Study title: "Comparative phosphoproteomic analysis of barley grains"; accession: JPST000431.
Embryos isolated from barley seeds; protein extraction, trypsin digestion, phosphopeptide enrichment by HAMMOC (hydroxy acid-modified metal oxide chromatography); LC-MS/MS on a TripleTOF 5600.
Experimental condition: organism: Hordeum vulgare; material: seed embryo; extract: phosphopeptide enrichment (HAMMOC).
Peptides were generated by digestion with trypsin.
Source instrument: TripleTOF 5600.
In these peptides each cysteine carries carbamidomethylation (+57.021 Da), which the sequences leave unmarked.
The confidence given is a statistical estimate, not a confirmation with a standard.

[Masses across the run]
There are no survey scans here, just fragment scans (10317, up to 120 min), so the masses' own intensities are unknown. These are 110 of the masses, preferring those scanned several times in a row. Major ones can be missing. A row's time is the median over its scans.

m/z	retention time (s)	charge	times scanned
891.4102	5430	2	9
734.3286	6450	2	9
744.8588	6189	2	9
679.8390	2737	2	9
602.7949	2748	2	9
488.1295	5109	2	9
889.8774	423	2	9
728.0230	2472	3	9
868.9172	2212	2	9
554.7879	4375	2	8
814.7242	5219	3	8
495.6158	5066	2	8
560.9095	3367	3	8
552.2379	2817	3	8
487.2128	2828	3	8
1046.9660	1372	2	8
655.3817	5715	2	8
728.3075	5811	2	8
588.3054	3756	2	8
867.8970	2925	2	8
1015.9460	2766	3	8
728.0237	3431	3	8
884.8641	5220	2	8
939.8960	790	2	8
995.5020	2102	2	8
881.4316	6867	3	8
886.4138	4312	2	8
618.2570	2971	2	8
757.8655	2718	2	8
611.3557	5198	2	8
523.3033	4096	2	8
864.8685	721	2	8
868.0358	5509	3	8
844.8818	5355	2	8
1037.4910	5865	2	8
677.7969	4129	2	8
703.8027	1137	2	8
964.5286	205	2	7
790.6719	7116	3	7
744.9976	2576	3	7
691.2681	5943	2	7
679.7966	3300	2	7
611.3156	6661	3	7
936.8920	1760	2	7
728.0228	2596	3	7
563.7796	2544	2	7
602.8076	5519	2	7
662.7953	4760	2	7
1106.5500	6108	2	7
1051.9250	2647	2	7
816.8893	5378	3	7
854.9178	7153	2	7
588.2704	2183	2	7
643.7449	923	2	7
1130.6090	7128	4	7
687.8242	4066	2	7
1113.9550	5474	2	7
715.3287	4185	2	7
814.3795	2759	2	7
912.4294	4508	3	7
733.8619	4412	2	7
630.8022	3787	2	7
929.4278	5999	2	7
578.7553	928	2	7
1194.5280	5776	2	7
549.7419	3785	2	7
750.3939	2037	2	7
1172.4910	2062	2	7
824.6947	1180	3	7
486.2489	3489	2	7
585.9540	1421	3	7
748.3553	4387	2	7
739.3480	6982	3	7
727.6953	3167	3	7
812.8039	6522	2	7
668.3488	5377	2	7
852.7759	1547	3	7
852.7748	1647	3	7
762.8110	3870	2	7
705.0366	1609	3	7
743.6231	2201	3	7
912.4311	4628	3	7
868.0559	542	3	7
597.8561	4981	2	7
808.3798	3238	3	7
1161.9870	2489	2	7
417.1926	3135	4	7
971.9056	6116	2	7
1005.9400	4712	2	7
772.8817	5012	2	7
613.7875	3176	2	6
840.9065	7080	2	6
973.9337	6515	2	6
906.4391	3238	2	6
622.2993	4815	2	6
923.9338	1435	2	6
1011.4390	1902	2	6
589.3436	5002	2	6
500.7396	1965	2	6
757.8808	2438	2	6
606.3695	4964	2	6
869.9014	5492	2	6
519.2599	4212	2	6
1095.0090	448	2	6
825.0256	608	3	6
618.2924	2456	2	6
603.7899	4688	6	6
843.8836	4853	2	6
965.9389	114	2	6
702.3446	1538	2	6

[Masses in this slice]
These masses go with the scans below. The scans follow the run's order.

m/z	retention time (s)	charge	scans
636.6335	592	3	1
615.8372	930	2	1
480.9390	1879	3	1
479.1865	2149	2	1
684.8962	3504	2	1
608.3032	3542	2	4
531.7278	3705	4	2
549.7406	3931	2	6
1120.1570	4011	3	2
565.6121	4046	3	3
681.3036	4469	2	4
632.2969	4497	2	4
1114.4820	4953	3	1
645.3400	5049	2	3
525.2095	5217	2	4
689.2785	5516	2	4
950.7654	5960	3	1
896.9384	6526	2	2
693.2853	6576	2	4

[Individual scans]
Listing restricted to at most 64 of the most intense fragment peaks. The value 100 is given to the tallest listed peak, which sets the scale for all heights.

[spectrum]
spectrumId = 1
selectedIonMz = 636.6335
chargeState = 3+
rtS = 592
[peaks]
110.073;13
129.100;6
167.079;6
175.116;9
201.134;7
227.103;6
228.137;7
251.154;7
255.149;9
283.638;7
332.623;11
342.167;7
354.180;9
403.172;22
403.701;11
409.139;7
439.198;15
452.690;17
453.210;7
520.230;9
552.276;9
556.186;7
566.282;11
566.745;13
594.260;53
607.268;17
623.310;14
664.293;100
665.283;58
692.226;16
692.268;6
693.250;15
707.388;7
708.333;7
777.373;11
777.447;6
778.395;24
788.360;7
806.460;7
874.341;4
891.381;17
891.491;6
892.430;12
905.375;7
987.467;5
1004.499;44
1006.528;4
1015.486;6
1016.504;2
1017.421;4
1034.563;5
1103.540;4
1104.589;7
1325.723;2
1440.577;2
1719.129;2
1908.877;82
Possible peptides: {"KGS[+79.9663]SDHLVLNIGSESER": "85%", "KGSS[+79.9663]DHLVLNIGSESER": "10%"}
Explained peaks under the best match:
175.12 y1
520.23 y4
607.27 y5
664.29 y6
777.37 y7
1004.50 y9
778.40 y14^2+
403.17 b7^2+
987.47 y9-NH3
255.15 b3-H3PO4
594.26 b6-H3PO4
354.18 b7-H3PO4^2+
453.21 internal SDHL
110.07 H immonium

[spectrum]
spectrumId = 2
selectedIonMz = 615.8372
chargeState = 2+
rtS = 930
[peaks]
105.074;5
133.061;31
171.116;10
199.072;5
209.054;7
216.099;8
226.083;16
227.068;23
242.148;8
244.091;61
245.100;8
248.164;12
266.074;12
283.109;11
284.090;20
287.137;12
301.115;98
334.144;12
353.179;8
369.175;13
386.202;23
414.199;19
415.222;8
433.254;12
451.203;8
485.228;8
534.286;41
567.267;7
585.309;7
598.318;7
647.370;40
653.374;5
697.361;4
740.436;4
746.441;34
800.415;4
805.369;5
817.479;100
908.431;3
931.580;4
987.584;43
Possible peptides: {"DQGIAVLTNATK": "99%"}
Explained peaks:
248.16 y2
534.29 y5
647.37 y6
746.44 y7
817.48 y8
987.58 y10
244.09 b2
301.12 b3
414.20 b4
485.23 b5
226.08 b2-H2O
227.07 b2-NH3
283.11 b3-H2O
284.09 b3-NH3
216.10 a2
386.20 a4
242.15 internal GIA
287.14 internal TNA

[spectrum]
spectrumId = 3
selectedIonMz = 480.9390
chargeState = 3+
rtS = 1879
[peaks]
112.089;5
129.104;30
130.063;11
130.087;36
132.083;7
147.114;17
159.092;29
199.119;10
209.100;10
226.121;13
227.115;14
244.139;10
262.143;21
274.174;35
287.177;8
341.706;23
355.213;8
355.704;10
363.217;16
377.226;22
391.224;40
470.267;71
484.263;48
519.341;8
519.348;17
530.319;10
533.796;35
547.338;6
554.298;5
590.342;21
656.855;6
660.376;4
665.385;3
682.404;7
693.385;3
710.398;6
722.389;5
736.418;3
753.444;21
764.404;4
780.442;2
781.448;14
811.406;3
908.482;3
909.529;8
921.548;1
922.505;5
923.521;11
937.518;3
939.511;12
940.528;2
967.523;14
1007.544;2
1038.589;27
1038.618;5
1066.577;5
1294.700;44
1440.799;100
Possible peptides: {"RSFK[+28.0313]YAWVLDK": "85%"}
Explained peaks:
147.11 y1
262.14 y2
660.38 y5
244.14 b2
547.34 b4
274.17 b4^2+
710.40 b5
355.70 b5^2+
781.45 b6
391.22 b6^2+
967.52 b7
484.26 b7^2+
1066.58 b8
533.80 b8^2+
590.34 b9^2+
1294.70 b10
129.10 y1-H2O
130.09 y1-NH3
227.12 b2-NH3
530.32 b4-NH3
693.39 b5-NH3
764.40 b6-NH3
363.22 a3
519.34 a4
682.40 a5
753.44 a6
1038.59 a8
1440.80 parent
554.30 internal SFK[+28.0313]Y
159.09 W immonium

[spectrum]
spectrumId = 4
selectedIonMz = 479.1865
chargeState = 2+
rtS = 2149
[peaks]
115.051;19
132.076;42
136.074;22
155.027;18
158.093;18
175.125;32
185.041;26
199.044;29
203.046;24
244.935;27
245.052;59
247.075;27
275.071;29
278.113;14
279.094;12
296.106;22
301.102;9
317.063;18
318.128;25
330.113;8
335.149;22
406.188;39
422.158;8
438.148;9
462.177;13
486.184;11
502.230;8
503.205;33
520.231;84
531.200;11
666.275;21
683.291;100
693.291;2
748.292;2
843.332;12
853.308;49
Possible peptides: {"NCYNACR": "99%"}
Explained peaks:
335.15 y2
406.19 y3
520.23 y4
683.29 y5
843.33 y6
422.16 y6^2+
438.15 b3
158.09 y1-NH3
318.13 y2-NH3
503.21 y4-NH3
666.28 y5-NH3
278.11 internal YN
136.07 Y immonium

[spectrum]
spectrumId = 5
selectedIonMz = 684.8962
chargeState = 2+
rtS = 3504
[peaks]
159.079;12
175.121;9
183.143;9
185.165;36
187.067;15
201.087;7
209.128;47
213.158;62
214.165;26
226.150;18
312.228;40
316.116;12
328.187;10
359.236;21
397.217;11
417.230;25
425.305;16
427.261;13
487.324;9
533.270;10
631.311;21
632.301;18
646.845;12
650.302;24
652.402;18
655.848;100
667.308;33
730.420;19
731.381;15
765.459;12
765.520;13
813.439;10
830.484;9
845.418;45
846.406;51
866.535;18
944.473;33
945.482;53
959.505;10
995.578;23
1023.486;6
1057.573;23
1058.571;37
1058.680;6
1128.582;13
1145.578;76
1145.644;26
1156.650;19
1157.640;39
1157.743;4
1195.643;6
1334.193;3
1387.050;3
Possible peptides: {"LVVIVDVVDQNR": "99%"}
Explained peaks:
175.12 y1
631.31 y5
845.42 y7
944.47 y8
1057.57 y9
1156.65 y10
213.16 b2
312.23 b3
425.31 b4
185.17 a2
328.19 internal IVD

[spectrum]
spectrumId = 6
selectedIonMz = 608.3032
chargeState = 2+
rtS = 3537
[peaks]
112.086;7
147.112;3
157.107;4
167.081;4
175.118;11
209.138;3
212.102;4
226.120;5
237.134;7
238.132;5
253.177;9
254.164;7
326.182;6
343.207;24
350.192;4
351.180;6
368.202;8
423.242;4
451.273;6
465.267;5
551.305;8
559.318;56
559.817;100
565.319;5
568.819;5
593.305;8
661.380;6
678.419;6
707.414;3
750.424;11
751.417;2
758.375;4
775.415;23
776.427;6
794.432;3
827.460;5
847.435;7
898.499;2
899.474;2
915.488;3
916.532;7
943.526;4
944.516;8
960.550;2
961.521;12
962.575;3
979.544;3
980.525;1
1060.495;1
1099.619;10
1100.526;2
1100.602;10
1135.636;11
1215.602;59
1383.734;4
Possible peptides: {"RPNPQLS[+79.9663]PAR": "99%"}
Explained peaks:
175.12 y1
343.21 y3
368.20 b3
157.11 y1-H2O
326.18 y3-NH3
750.42 y7-H3PO4
961.52 y9-H3PO4
237.13 b2-NH3
350.19 b3-H2O
775.42 b7-H3PO4
112.09 R-NH3 immonium

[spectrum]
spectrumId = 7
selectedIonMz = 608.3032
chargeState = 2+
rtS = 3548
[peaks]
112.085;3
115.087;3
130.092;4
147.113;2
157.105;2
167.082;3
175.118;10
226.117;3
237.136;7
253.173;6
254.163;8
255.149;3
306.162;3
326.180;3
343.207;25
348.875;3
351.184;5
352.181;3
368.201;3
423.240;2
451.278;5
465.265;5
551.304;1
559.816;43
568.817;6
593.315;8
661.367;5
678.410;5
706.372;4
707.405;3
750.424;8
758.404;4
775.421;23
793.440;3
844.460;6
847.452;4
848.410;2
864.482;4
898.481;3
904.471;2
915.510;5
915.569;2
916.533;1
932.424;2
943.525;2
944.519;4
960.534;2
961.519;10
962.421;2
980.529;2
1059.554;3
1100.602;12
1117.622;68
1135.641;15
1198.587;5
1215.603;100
The same precursor as scan 6 and at about the same time. The peaks in common include that scan's b3, y1 and y3.
Possible peptides: {"RPNPQLS[+79.9663]PAR": "99%"}
Explained peaks:
175.12 y1
343.21 y3
848.41 y7
254.16 b2
368.20 b3
465.27 b4
593.32 b5
326.18 y3-NH3
750.42 y7-H3PO4
864.48 y8-H3PO4
961.52 y9-H3PO4
237.14 b2-NH3
351.18 b3-NH3
775.42 b7-H3PO4
943.53 b9-H3PO4
1215.60 parent

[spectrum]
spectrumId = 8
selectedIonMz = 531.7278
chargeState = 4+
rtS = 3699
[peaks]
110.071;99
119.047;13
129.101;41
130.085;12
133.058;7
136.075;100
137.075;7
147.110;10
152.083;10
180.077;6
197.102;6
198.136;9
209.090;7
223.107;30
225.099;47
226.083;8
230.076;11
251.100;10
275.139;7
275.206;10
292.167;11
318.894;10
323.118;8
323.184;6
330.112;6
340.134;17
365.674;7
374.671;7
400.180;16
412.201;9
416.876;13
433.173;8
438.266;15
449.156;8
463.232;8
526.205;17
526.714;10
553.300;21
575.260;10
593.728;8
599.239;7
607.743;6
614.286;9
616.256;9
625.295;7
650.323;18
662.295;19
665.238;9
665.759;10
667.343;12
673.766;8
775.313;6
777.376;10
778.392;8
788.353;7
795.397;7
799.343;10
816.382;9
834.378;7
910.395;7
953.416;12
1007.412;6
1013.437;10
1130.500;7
Possible peptides: {"HSYGERS[+79.9663]PGYDQNDYKK": "98%"}
Explained peaks:
147.11 y1
275.21 y2
438.27 y3
553.30 y4
667.34 y5
795.40 y6
1130.50 y9
614.29 y10^2+
225.10 b2
365.67 b6^2+
526.21 b9^2+
607.74 b10^2+
665.24 b11^2+
129.10 y1-H2O
130.09 y1-NH3
650.32 y5-NH3
777.38 y6-H2O
799.34 b7-H3PO4
400.18 b7-H3PO4^2+
953.42 b9-H3PO4
616.26 b11-H3PO4^2+
197.10 a2
230.08 internal ND
292.17 internal YK
433.17 internal PGYD
110.07 H immonium
136.08 Y immonium

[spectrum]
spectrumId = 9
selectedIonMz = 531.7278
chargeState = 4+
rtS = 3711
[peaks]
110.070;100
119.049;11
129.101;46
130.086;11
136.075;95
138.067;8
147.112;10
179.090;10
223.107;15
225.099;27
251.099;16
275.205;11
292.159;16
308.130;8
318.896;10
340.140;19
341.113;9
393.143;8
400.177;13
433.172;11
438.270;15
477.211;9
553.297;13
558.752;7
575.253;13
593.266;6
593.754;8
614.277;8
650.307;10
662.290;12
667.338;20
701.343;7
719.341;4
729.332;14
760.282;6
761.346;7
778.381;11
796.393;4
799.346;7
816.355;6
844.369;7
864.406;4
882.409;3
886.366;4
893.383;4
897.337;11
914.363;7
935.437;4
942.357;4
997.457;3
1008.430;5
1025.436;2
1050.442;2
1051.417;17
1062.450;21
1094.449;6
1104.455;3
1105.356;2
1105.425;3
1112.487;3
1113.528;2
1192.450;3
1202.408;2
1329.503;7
Same precursor as scan 8 and at about the same time. The peaks in common include scan 8's b2, y1, y2, y3, y4, y5 and y10^2+.
Possible peptides: {"HSYGERS[+79.9663]PGYDQNDYKK": "95%"}
Explained peaks:
147.11 y1
275.21 y2
438.27 y3
553.30 y4
667.34 y5
614.28 y10^2+
225.10 b2
897.34 b7
1051.42 b9
1329.50 b11
129.10 y1-H2O
130.09 y1-NH3
650.31 y5-NH3
778.38 y6-NH3
893.38 y7-NH3
1112.49 y9-H2O
799.35 b7-H3PO4
400.18 b7-H3PO4^2+
477.21 b9-H3PO4^2+
558.75 b10-H3PO4^2+
433.17 internal PGYD
110.07 H immonium
136.08 Y immonium

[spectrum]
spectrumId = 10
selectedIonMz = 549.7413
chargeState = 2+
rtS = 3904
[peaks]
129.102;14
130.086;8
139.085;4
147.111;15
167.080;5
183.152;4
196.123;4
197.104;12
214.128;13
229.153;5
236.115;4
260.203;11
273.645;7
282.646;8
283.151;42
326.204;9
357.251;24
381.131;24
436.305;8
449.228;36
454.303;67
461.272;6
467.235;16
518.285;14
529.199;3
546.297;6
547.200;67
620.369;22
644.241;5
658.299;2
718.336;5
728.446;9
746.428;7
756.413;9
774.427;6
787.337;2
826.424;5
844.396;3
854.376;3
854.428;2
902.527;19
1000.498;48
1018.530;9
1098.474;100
Possible peptides: {"GRS[+79.9663]PS[+79.9663]PPLK": "99%"}
Explained peaks:
147.11 y1
357.25 y3
454.30 y4
214.13 b2
381.13 b3
129.10 y1-H2O
130.09 y1-NH3
620.37 y6-H3PO4
197.10 b2-NH3
283.15 b3-H3PO4
547.20 b5-H3PO4
854.38 b8-H3PO4
1098.47 parent

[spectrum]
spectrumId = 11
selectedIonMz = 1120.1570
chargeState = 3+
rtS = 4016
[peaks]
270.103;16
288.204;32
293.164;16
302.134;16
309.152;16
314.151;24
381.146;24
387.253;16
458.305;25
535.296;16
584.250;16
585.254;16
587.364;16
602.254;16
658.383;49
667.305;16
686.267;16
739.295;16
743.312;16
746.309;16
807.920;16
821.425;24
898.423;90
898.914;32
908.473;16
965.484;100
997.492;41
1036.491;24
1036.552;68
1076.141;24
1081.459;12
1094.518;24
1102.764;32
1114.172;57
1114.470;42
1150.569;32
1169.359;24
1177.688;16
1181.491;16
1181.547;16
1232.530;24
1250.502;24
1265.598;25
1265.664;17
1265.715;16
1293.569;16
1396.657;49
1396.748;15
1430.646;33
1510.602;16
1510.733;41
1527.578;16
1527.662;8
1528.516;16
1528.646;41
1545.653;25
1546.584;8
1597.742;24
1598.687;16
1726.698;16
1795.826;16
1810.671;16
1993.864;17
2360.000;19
Possible peptides: {"QGTEADTATHVSS[+79.9663]PTPTSNMDNAGSYAEAVLR": "55%", "QGTEADTATHVS[+79.9663]SPTPTSNMDNAGSYAEAVLR": "15%", "QGTEADTAT[+79.9663]HVSSPTPTSNMDNAGSYAEAVLR": "10%", "QGTEADTATHVSSPT[+79.9663]PTSNMDNAGSYAEAVLR": "5%"}
Explained peaks under the best match:
288.20 y2
458.31 y4
658.38 y6
908.47 y8
1036.55 y10
1150.57 y11
1265.60 y12
1396.66 y13
1597.74 y15
1795.83 y17
898.42 y17^2+
1527.66 y29-H2O^2+
270.10 b3-NH3
686.27 b7-NH3
1181.49 b12-NH3
1546.58 b15-NH3
1114.17 parent-H2O^3+
1114.47 parent-NH3^3+
302.13 internal TEA

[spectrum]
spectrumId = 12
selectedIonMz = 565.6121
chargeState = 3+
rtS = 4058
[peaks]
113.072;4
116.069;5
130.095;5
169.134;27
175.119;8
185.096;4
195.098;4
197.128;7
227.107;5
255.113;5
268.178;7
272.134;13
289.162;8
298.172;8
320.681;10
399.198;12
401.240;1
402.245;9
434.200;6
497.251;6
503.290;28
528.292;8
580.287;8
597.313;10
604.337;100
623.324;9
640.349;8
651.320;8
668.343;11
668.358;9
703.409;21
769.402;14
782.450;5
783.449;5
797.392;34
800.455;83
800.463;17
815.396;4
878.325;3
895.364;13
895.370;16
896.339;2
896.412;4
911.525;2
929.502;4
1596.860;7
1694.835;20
Possible peptides: {"KRENS[+79.9663]AEPVTTLNR": "99%"}
Explained peaks:
175.12 y1
289.16 y2
402.25 y3
503.29 y4
604.34 y5
703.41 y6
800.46 y7
929.50 y8
528.29 b4
895.36 b7
272.13 y2-NH3
782.45 y7-H2O
268.18 b2-NH3
597.31 b5-H3PO4
668.34 b6-H3PO4
797.39 b7-H3PO4
399.20 b7-H3PO4^2+
169.13 internal PV-CO
197.13 internal PV

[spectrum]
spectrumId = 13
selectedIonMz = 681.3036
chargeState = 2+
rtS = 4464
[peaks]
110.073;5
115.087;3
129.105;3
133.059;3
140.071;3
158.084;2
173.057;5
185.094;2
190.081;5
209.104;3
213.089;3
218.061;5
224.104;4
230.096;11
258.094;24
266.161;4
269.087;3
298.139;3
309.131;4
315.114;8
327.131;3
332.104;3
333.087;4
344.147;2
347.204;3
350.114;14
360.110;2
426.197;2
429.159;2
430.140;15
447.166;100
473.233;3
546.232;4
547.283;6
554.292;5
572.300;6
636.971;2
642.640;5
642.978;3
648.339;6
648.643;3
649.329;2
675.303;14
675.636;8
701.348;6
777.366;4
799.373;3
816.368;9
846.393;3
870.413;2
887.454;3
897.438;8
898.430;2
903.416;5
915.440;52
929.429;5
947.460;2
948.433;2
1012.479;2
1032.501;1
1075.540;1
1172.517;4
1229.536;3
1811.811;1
Possible peptides: {"KQESVEDVPCGN": "99%"}
Explained peaks:
133.06 y1
190.08 y2
350.11 y3
447.17 y4
546.23 y5
473.23 b4
572.30 b5
701.35 b6
816.37 b7
915.44 b8
1012.48 b9
1172.52 b10
1229.54 b11
173.06 y2-NH3
333.09 y3-NH3
430.14 y4-NH3
554.29 b5-H2O
897.44 b8-H2O

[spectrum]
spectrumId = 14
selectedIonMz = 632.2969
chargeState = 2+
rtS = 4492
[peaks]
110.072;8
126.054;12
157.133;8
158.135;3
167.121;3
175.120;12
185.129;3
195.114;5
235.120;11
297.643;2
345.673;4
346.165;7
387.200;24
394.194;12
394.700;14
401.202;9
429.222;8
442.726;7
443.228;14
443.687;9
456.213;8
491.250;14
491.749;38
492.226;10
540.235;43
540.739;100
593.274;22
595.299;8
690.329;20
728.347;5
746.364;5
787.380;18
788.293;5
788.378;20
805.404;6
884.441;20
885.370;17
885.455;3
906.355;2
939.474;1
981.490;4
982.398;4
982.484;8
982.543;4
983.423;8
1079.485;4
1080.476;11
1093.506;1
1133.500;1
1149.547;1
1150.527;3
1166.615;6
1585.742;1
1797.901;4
Possible peptides: {"ALPPPPHS[+79.9663]PDR": "99%"}
Explained peaks:
175.12 y1
387.20 y3
788.29 y6
885.37 y7
982.40 y8
1079.49 y9
540.24 y9^2+
185.13 b2
456.21 y4-H3PO4
593.27 y5-H3PO4
690.33 y6-H3PO4
345.67 y6-H3PO4^2+
787.38 y7-H3PO4
394.19 y7-H3PO4^2+
884.44 y8-H3PO4
442.73 y8-H3PO4^2+
981.49 y9-H3PO4
491.25 y9-H3PO4^2+
157.13 a2
195.11 internal PP
235.12 internal PH
110.07 H immonium
158.14 a2 iso1

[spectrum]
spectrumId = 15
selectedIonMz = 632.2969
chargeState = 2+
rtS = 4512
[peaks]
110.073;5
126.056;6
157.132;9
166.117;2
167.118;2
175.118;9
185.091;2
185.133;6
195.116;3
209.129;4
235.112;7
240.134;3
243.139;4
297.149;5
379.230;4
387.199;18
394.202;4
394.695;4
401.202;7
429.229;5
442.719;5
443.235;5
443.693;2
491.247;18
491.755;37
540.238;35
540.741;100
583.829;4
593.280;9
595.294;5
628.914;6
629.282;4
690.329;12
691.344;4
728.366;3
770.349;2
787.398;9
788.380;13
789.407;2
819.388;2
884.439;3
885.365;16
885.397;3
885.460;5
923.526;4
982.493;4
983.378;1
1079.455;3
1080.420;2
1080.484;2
Same precursor as scan 14 and at about the same time. Recurring here: scan 14's y1, y3, y7 and y9^2+.
Possible peptides: {"ALPPPPHS[+79.9663]PDR": "99%"}
Explained peaks:
175.12 y1
387.20 y3
885.37 y7
1079.46 y9
540.24 y9^2+
379.23 b4
593.28 y5-H3PO4
297.15 y5-H3PO4^2+
690.33 y6-H3PO4
787.40 y7-H3PO4
394.20 y7-H3PO4^2+
884.44 y8-H3PO4
442.72 y8-H3PO4^2+
491.25 y9-H3PO4^2+
167.12 b2-H2O
157.13 a2
110.07 H immonium

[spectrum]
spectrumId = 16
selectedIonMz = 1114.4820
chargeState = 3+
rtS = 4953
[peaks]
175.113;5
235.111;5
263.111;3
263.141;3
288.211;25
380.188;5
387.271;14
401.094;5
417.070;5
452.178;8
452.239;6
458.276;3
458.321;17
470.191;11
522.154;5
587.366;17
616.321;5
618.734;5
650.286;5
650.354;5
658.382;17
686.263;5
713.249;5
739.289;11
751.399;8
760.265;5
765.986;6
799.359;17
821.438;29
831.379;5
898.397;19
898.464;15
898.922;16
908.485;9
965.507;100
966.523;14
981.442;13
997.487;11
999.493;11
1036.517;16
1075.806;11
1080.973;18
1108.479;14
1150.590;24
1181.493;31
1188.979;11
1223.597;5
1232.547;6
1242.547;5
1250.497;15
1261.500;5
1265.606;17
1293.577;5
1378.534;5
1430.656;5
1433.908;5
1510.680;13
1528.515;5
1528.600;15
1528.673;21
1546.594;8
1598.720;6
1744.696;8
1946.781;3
Possible peptides: {"[-17.0265]-QGTEADTATHVSS[+79.9663]PTPTSNMDNAGSYAEAVLR": "65%", "[-17.0265]-QGTEADTATHVSSPT[+79.9663]PTSNMDNAGSYAEAVLR": "20%"}
Explained peaks under the best match:
387.27 y3
658.38 y6
821.44 y7
908.49 y8
965.51 y9
1150.59 y11
1265.61 y12
1510.68 y14
799.36 y15^2+
997.49 y19^2+
1080.97 y20^2+
1242.55 y23^2+
470.19 b5
686.26 b7
1181.49 b12
1546.59 b15
1744.70 b17
1188.98 b23^2+
452.18 b5-H2O
739.29 b8-H2O
1528.60 b15-H2O
1108.48 parent-H2O^3+

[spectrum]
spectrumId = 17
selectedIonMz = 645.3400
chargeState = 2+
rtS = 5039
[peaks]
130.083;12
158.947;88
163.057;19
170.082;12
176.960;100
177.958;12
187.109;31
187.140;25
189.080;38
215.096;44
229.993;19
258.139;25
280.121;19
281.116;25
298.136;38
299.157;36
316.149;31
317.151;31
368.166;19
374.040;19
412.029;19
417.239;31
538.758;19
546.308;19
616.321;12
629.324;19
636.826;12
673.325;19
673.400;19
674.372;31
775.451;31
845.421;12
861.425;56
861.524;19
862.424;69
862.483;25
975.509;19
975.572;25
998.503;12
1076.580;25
Possible peptides: unidentified

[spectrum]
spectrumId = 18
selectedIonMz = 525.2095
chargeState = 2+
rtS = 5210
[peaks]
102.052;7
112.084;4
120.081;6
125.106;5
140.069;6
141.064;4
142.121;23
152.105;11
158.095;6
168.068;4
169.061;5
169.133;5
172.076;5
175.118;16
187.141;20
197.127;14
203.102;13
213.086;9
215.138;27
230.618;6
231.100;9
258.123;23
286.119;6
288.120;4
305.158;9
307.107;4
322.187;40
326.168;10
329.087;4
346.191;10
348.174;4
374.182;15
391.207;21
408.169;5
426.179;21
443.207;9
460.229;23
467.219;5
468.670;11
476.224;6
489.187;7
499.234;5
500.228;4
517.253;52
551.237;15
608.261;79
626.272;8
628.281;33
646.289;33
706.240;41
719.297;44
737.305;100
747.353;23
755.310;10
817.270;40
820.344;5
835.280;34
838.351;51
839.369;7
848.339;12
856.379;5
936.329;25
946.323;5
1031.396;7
Possible peptides: {"LTEGCS[+79.9663]FR": "99%"}
Explained peaks:
175.12 y1
322.19 y2
489.19 y3
706.24 y5
835.28 y6
936.33 y7
468.67 y7^2+
215.14 b2
158.10 y1-NH3
305.16 y2-NH3
391.21 y3-H3PO4
551.24 y4-H3PO4
608.26 y5-H3PO4
737.31 y6-H3PO4
817.27 y6-H2O
838.35 y7-H3PO4
197.13 b2-H2O
326.17 b3-H2O
187.14 a2
476.22 parent-H3PO4^2+
203.10 internal TE-CO
213.09 internal TE-H2O
231.10 internal TE
288.12 internal TEG
120.08 F immonium

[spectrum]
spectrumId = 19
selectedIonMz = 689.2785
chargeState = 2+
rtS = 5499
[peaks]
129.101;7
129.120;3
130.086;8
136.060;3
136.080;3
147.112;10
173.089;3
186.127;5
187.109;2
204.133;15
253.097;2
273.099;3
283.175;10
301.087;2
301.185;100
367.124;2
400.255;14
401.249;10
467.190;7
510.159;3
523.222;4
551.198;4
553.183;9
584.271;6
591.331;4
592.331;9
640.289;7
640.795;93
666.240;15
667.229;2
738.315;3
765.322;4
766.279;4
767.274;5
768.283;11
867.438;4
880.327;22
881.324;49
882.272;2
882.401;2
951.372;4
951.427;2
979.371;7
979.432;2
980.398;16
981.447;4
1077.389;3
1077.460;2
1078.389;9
Possible peptides: unknown

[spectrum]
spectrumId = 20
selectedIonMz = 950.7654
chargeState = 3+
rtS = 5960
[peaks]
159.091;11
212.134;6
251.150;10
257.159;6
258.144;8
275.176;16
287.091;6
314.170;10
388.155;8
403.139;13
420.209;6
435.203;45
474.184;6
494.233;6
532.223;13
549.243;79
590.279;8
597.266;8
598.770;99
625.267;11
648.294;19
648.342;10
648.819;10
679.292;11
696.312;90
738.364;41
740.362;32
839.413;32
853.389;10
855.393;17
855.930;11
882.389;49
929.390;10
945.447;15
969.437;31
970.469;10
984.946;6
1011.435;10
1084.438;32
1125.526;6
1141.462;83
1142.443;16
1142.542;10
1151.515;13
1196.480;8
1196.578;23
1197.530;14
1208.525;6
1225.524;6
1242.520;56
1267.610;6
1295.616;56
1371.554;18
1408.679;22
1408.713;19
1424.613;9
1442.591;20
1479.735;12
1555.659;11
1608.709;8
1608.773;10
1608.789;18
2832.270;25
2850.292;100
Possible peptides: {"HIQDMLTGDNAVLAETGDSWFNCQK": "99%"}
Explained peaks:
275.18 y2
435.20 y3
549.24 y4
696.31 y5
882.39 y6
969.44 y7
1084.44 y8
1141.46 y9
1242.52 y10
1371.55 y11
1442.59 y12
1555.66 y13
251.15 b2
494.23 b4
625.27 b5
738.36 b6
839.41 b7
420.21 b7^2+
598.77 b11^2+
1295.62 b12
648.29 b12^2+
1408.68 b13
1479.74 b14
740.36 b14^2+
1608.77 b15
984.95 b19^2+
1151.52 b21^2+
1208.53 b22^2+
257.16 y2-H2O
258.14 y2-NH3
532.22 y4-NH3
679.29 y5-NH3
1424.61 y12-H2O
1142.54 b21-H2O^2+
1267.61 a12
314.17 internal LAE
403.14 internal NCQ
159.09 W immonium

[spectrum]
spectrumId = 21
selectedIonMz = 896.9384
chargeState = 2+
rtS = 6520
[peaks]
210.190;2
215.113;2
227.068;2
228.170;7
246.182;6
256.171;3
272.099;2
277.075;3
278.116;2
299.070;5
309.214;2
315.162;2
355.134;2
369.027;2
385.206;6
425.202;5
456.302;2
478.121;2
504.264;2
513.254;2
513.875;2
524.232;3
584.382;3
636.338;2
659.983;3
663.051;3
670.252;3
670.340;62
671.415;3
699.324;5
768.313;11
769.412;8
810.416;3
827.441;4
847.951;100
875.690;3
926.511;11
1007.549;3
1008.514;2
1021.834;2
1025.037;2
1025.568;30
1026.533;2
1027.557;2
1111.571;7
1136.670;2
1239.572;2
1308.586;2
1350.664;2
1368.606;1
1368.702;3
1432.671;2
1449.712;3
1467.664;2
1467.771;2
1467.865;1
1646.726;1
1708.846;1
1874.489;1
Possible peptides: {"VKVEQQDVVPS[+79.9663]EEVK": "99%"}
Explained peaks:
246.18 y2
504.26 y4
768.31 y6
228.17 b2
827.44 b7
926.51 b8
1025.57 b9
670.34 y6-H3PO4
769.41 y7-H3PO4
385.21 y7-H3PO4^2+
425.20 y7-H2O^2+
1111.57 y10-H3PO4
810.42 b7-NH3
1007.55 b9-H2O
1449.71 b13-H3PO4
847.95 parent-H3PO4^2+

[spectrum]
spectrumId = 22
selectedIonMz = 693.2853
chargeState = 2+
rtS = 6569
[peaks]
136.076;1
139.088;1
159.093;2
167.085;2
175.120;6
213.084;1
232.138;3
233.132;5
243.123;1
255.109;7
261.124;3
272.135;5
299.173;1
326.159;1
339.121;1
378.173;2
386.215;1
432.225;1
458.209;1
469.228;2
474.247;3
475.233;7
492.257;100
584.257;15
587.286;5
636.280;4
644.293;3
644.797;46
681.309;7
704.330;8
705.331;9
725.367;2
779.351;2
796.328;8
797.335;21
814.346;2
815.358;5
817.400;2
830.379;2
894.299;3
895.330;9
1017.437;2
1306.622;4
Possible peptides: {"DRWGS[+79.9663]PDPYGR": "99%"}
Explained peaks:
175.12 y1
232.14 y2
492.26 y4
704.33 y6
272.14 b2
458.21 b3
894.30 b7
378.17 y3-NH3
475.23 y4-NH3
830.38 y8-H3PO4
255.11 b2-NH3
584.26 b5-H3PO4
681.31 b6-H3PO4
796.33 b7-H3PO4
644.29 parent-H3PO4^2+
213.08 internal PD
136.08 Y immonium
159.09 W immonium

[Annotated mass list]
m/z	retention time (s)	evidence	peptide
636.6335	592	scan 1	KGS[+79.9663]SDHLVLNIGSESER (site uncertain)
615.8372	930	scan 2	DQGIAVLTNATK
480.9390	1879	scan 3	RSFK[+28.0313]YAWVLDK
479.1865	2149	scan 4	NCYNACR
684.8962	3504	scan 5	LVVIVDVVDQNR
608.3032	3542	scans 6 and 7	RPNPQLS[+79.9663]PAR
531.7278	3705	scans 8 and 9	HSYGERS[+79.9663]PGYDQNDYKK
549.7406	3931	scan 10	GRS[+79.9663]PS[+79.9663]PPLK
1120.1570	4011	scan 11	QGTEADTATHVSS[+79.9663]PTPTSNMDNAGSYAEAVLR (site uncertain)
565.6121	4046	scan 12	KRENS[+79.9663]AEPVTTLNR
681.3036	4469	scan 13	KQESVEDVPCGN
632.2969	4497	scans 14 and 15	ALPPPPHS[+79.9663]PDR
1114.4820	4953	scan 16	[-17.0265]-QGTEADTATHVSS[+79.9663]PTPTSNMDNAGSYAEAVLR (uncertain)
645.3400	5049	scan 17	unassigned
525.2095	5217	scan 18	LTEGCS[+79.9663]FR
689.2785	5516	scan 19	unassigned
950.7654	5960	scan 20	HIQDMLTGDNAVLAETGDSWFNCQK
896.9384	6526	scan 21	VKVEQQDVVPS[+79.9663]EEVK
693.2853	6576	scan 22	DRWGS[+79.9663]PDPYGR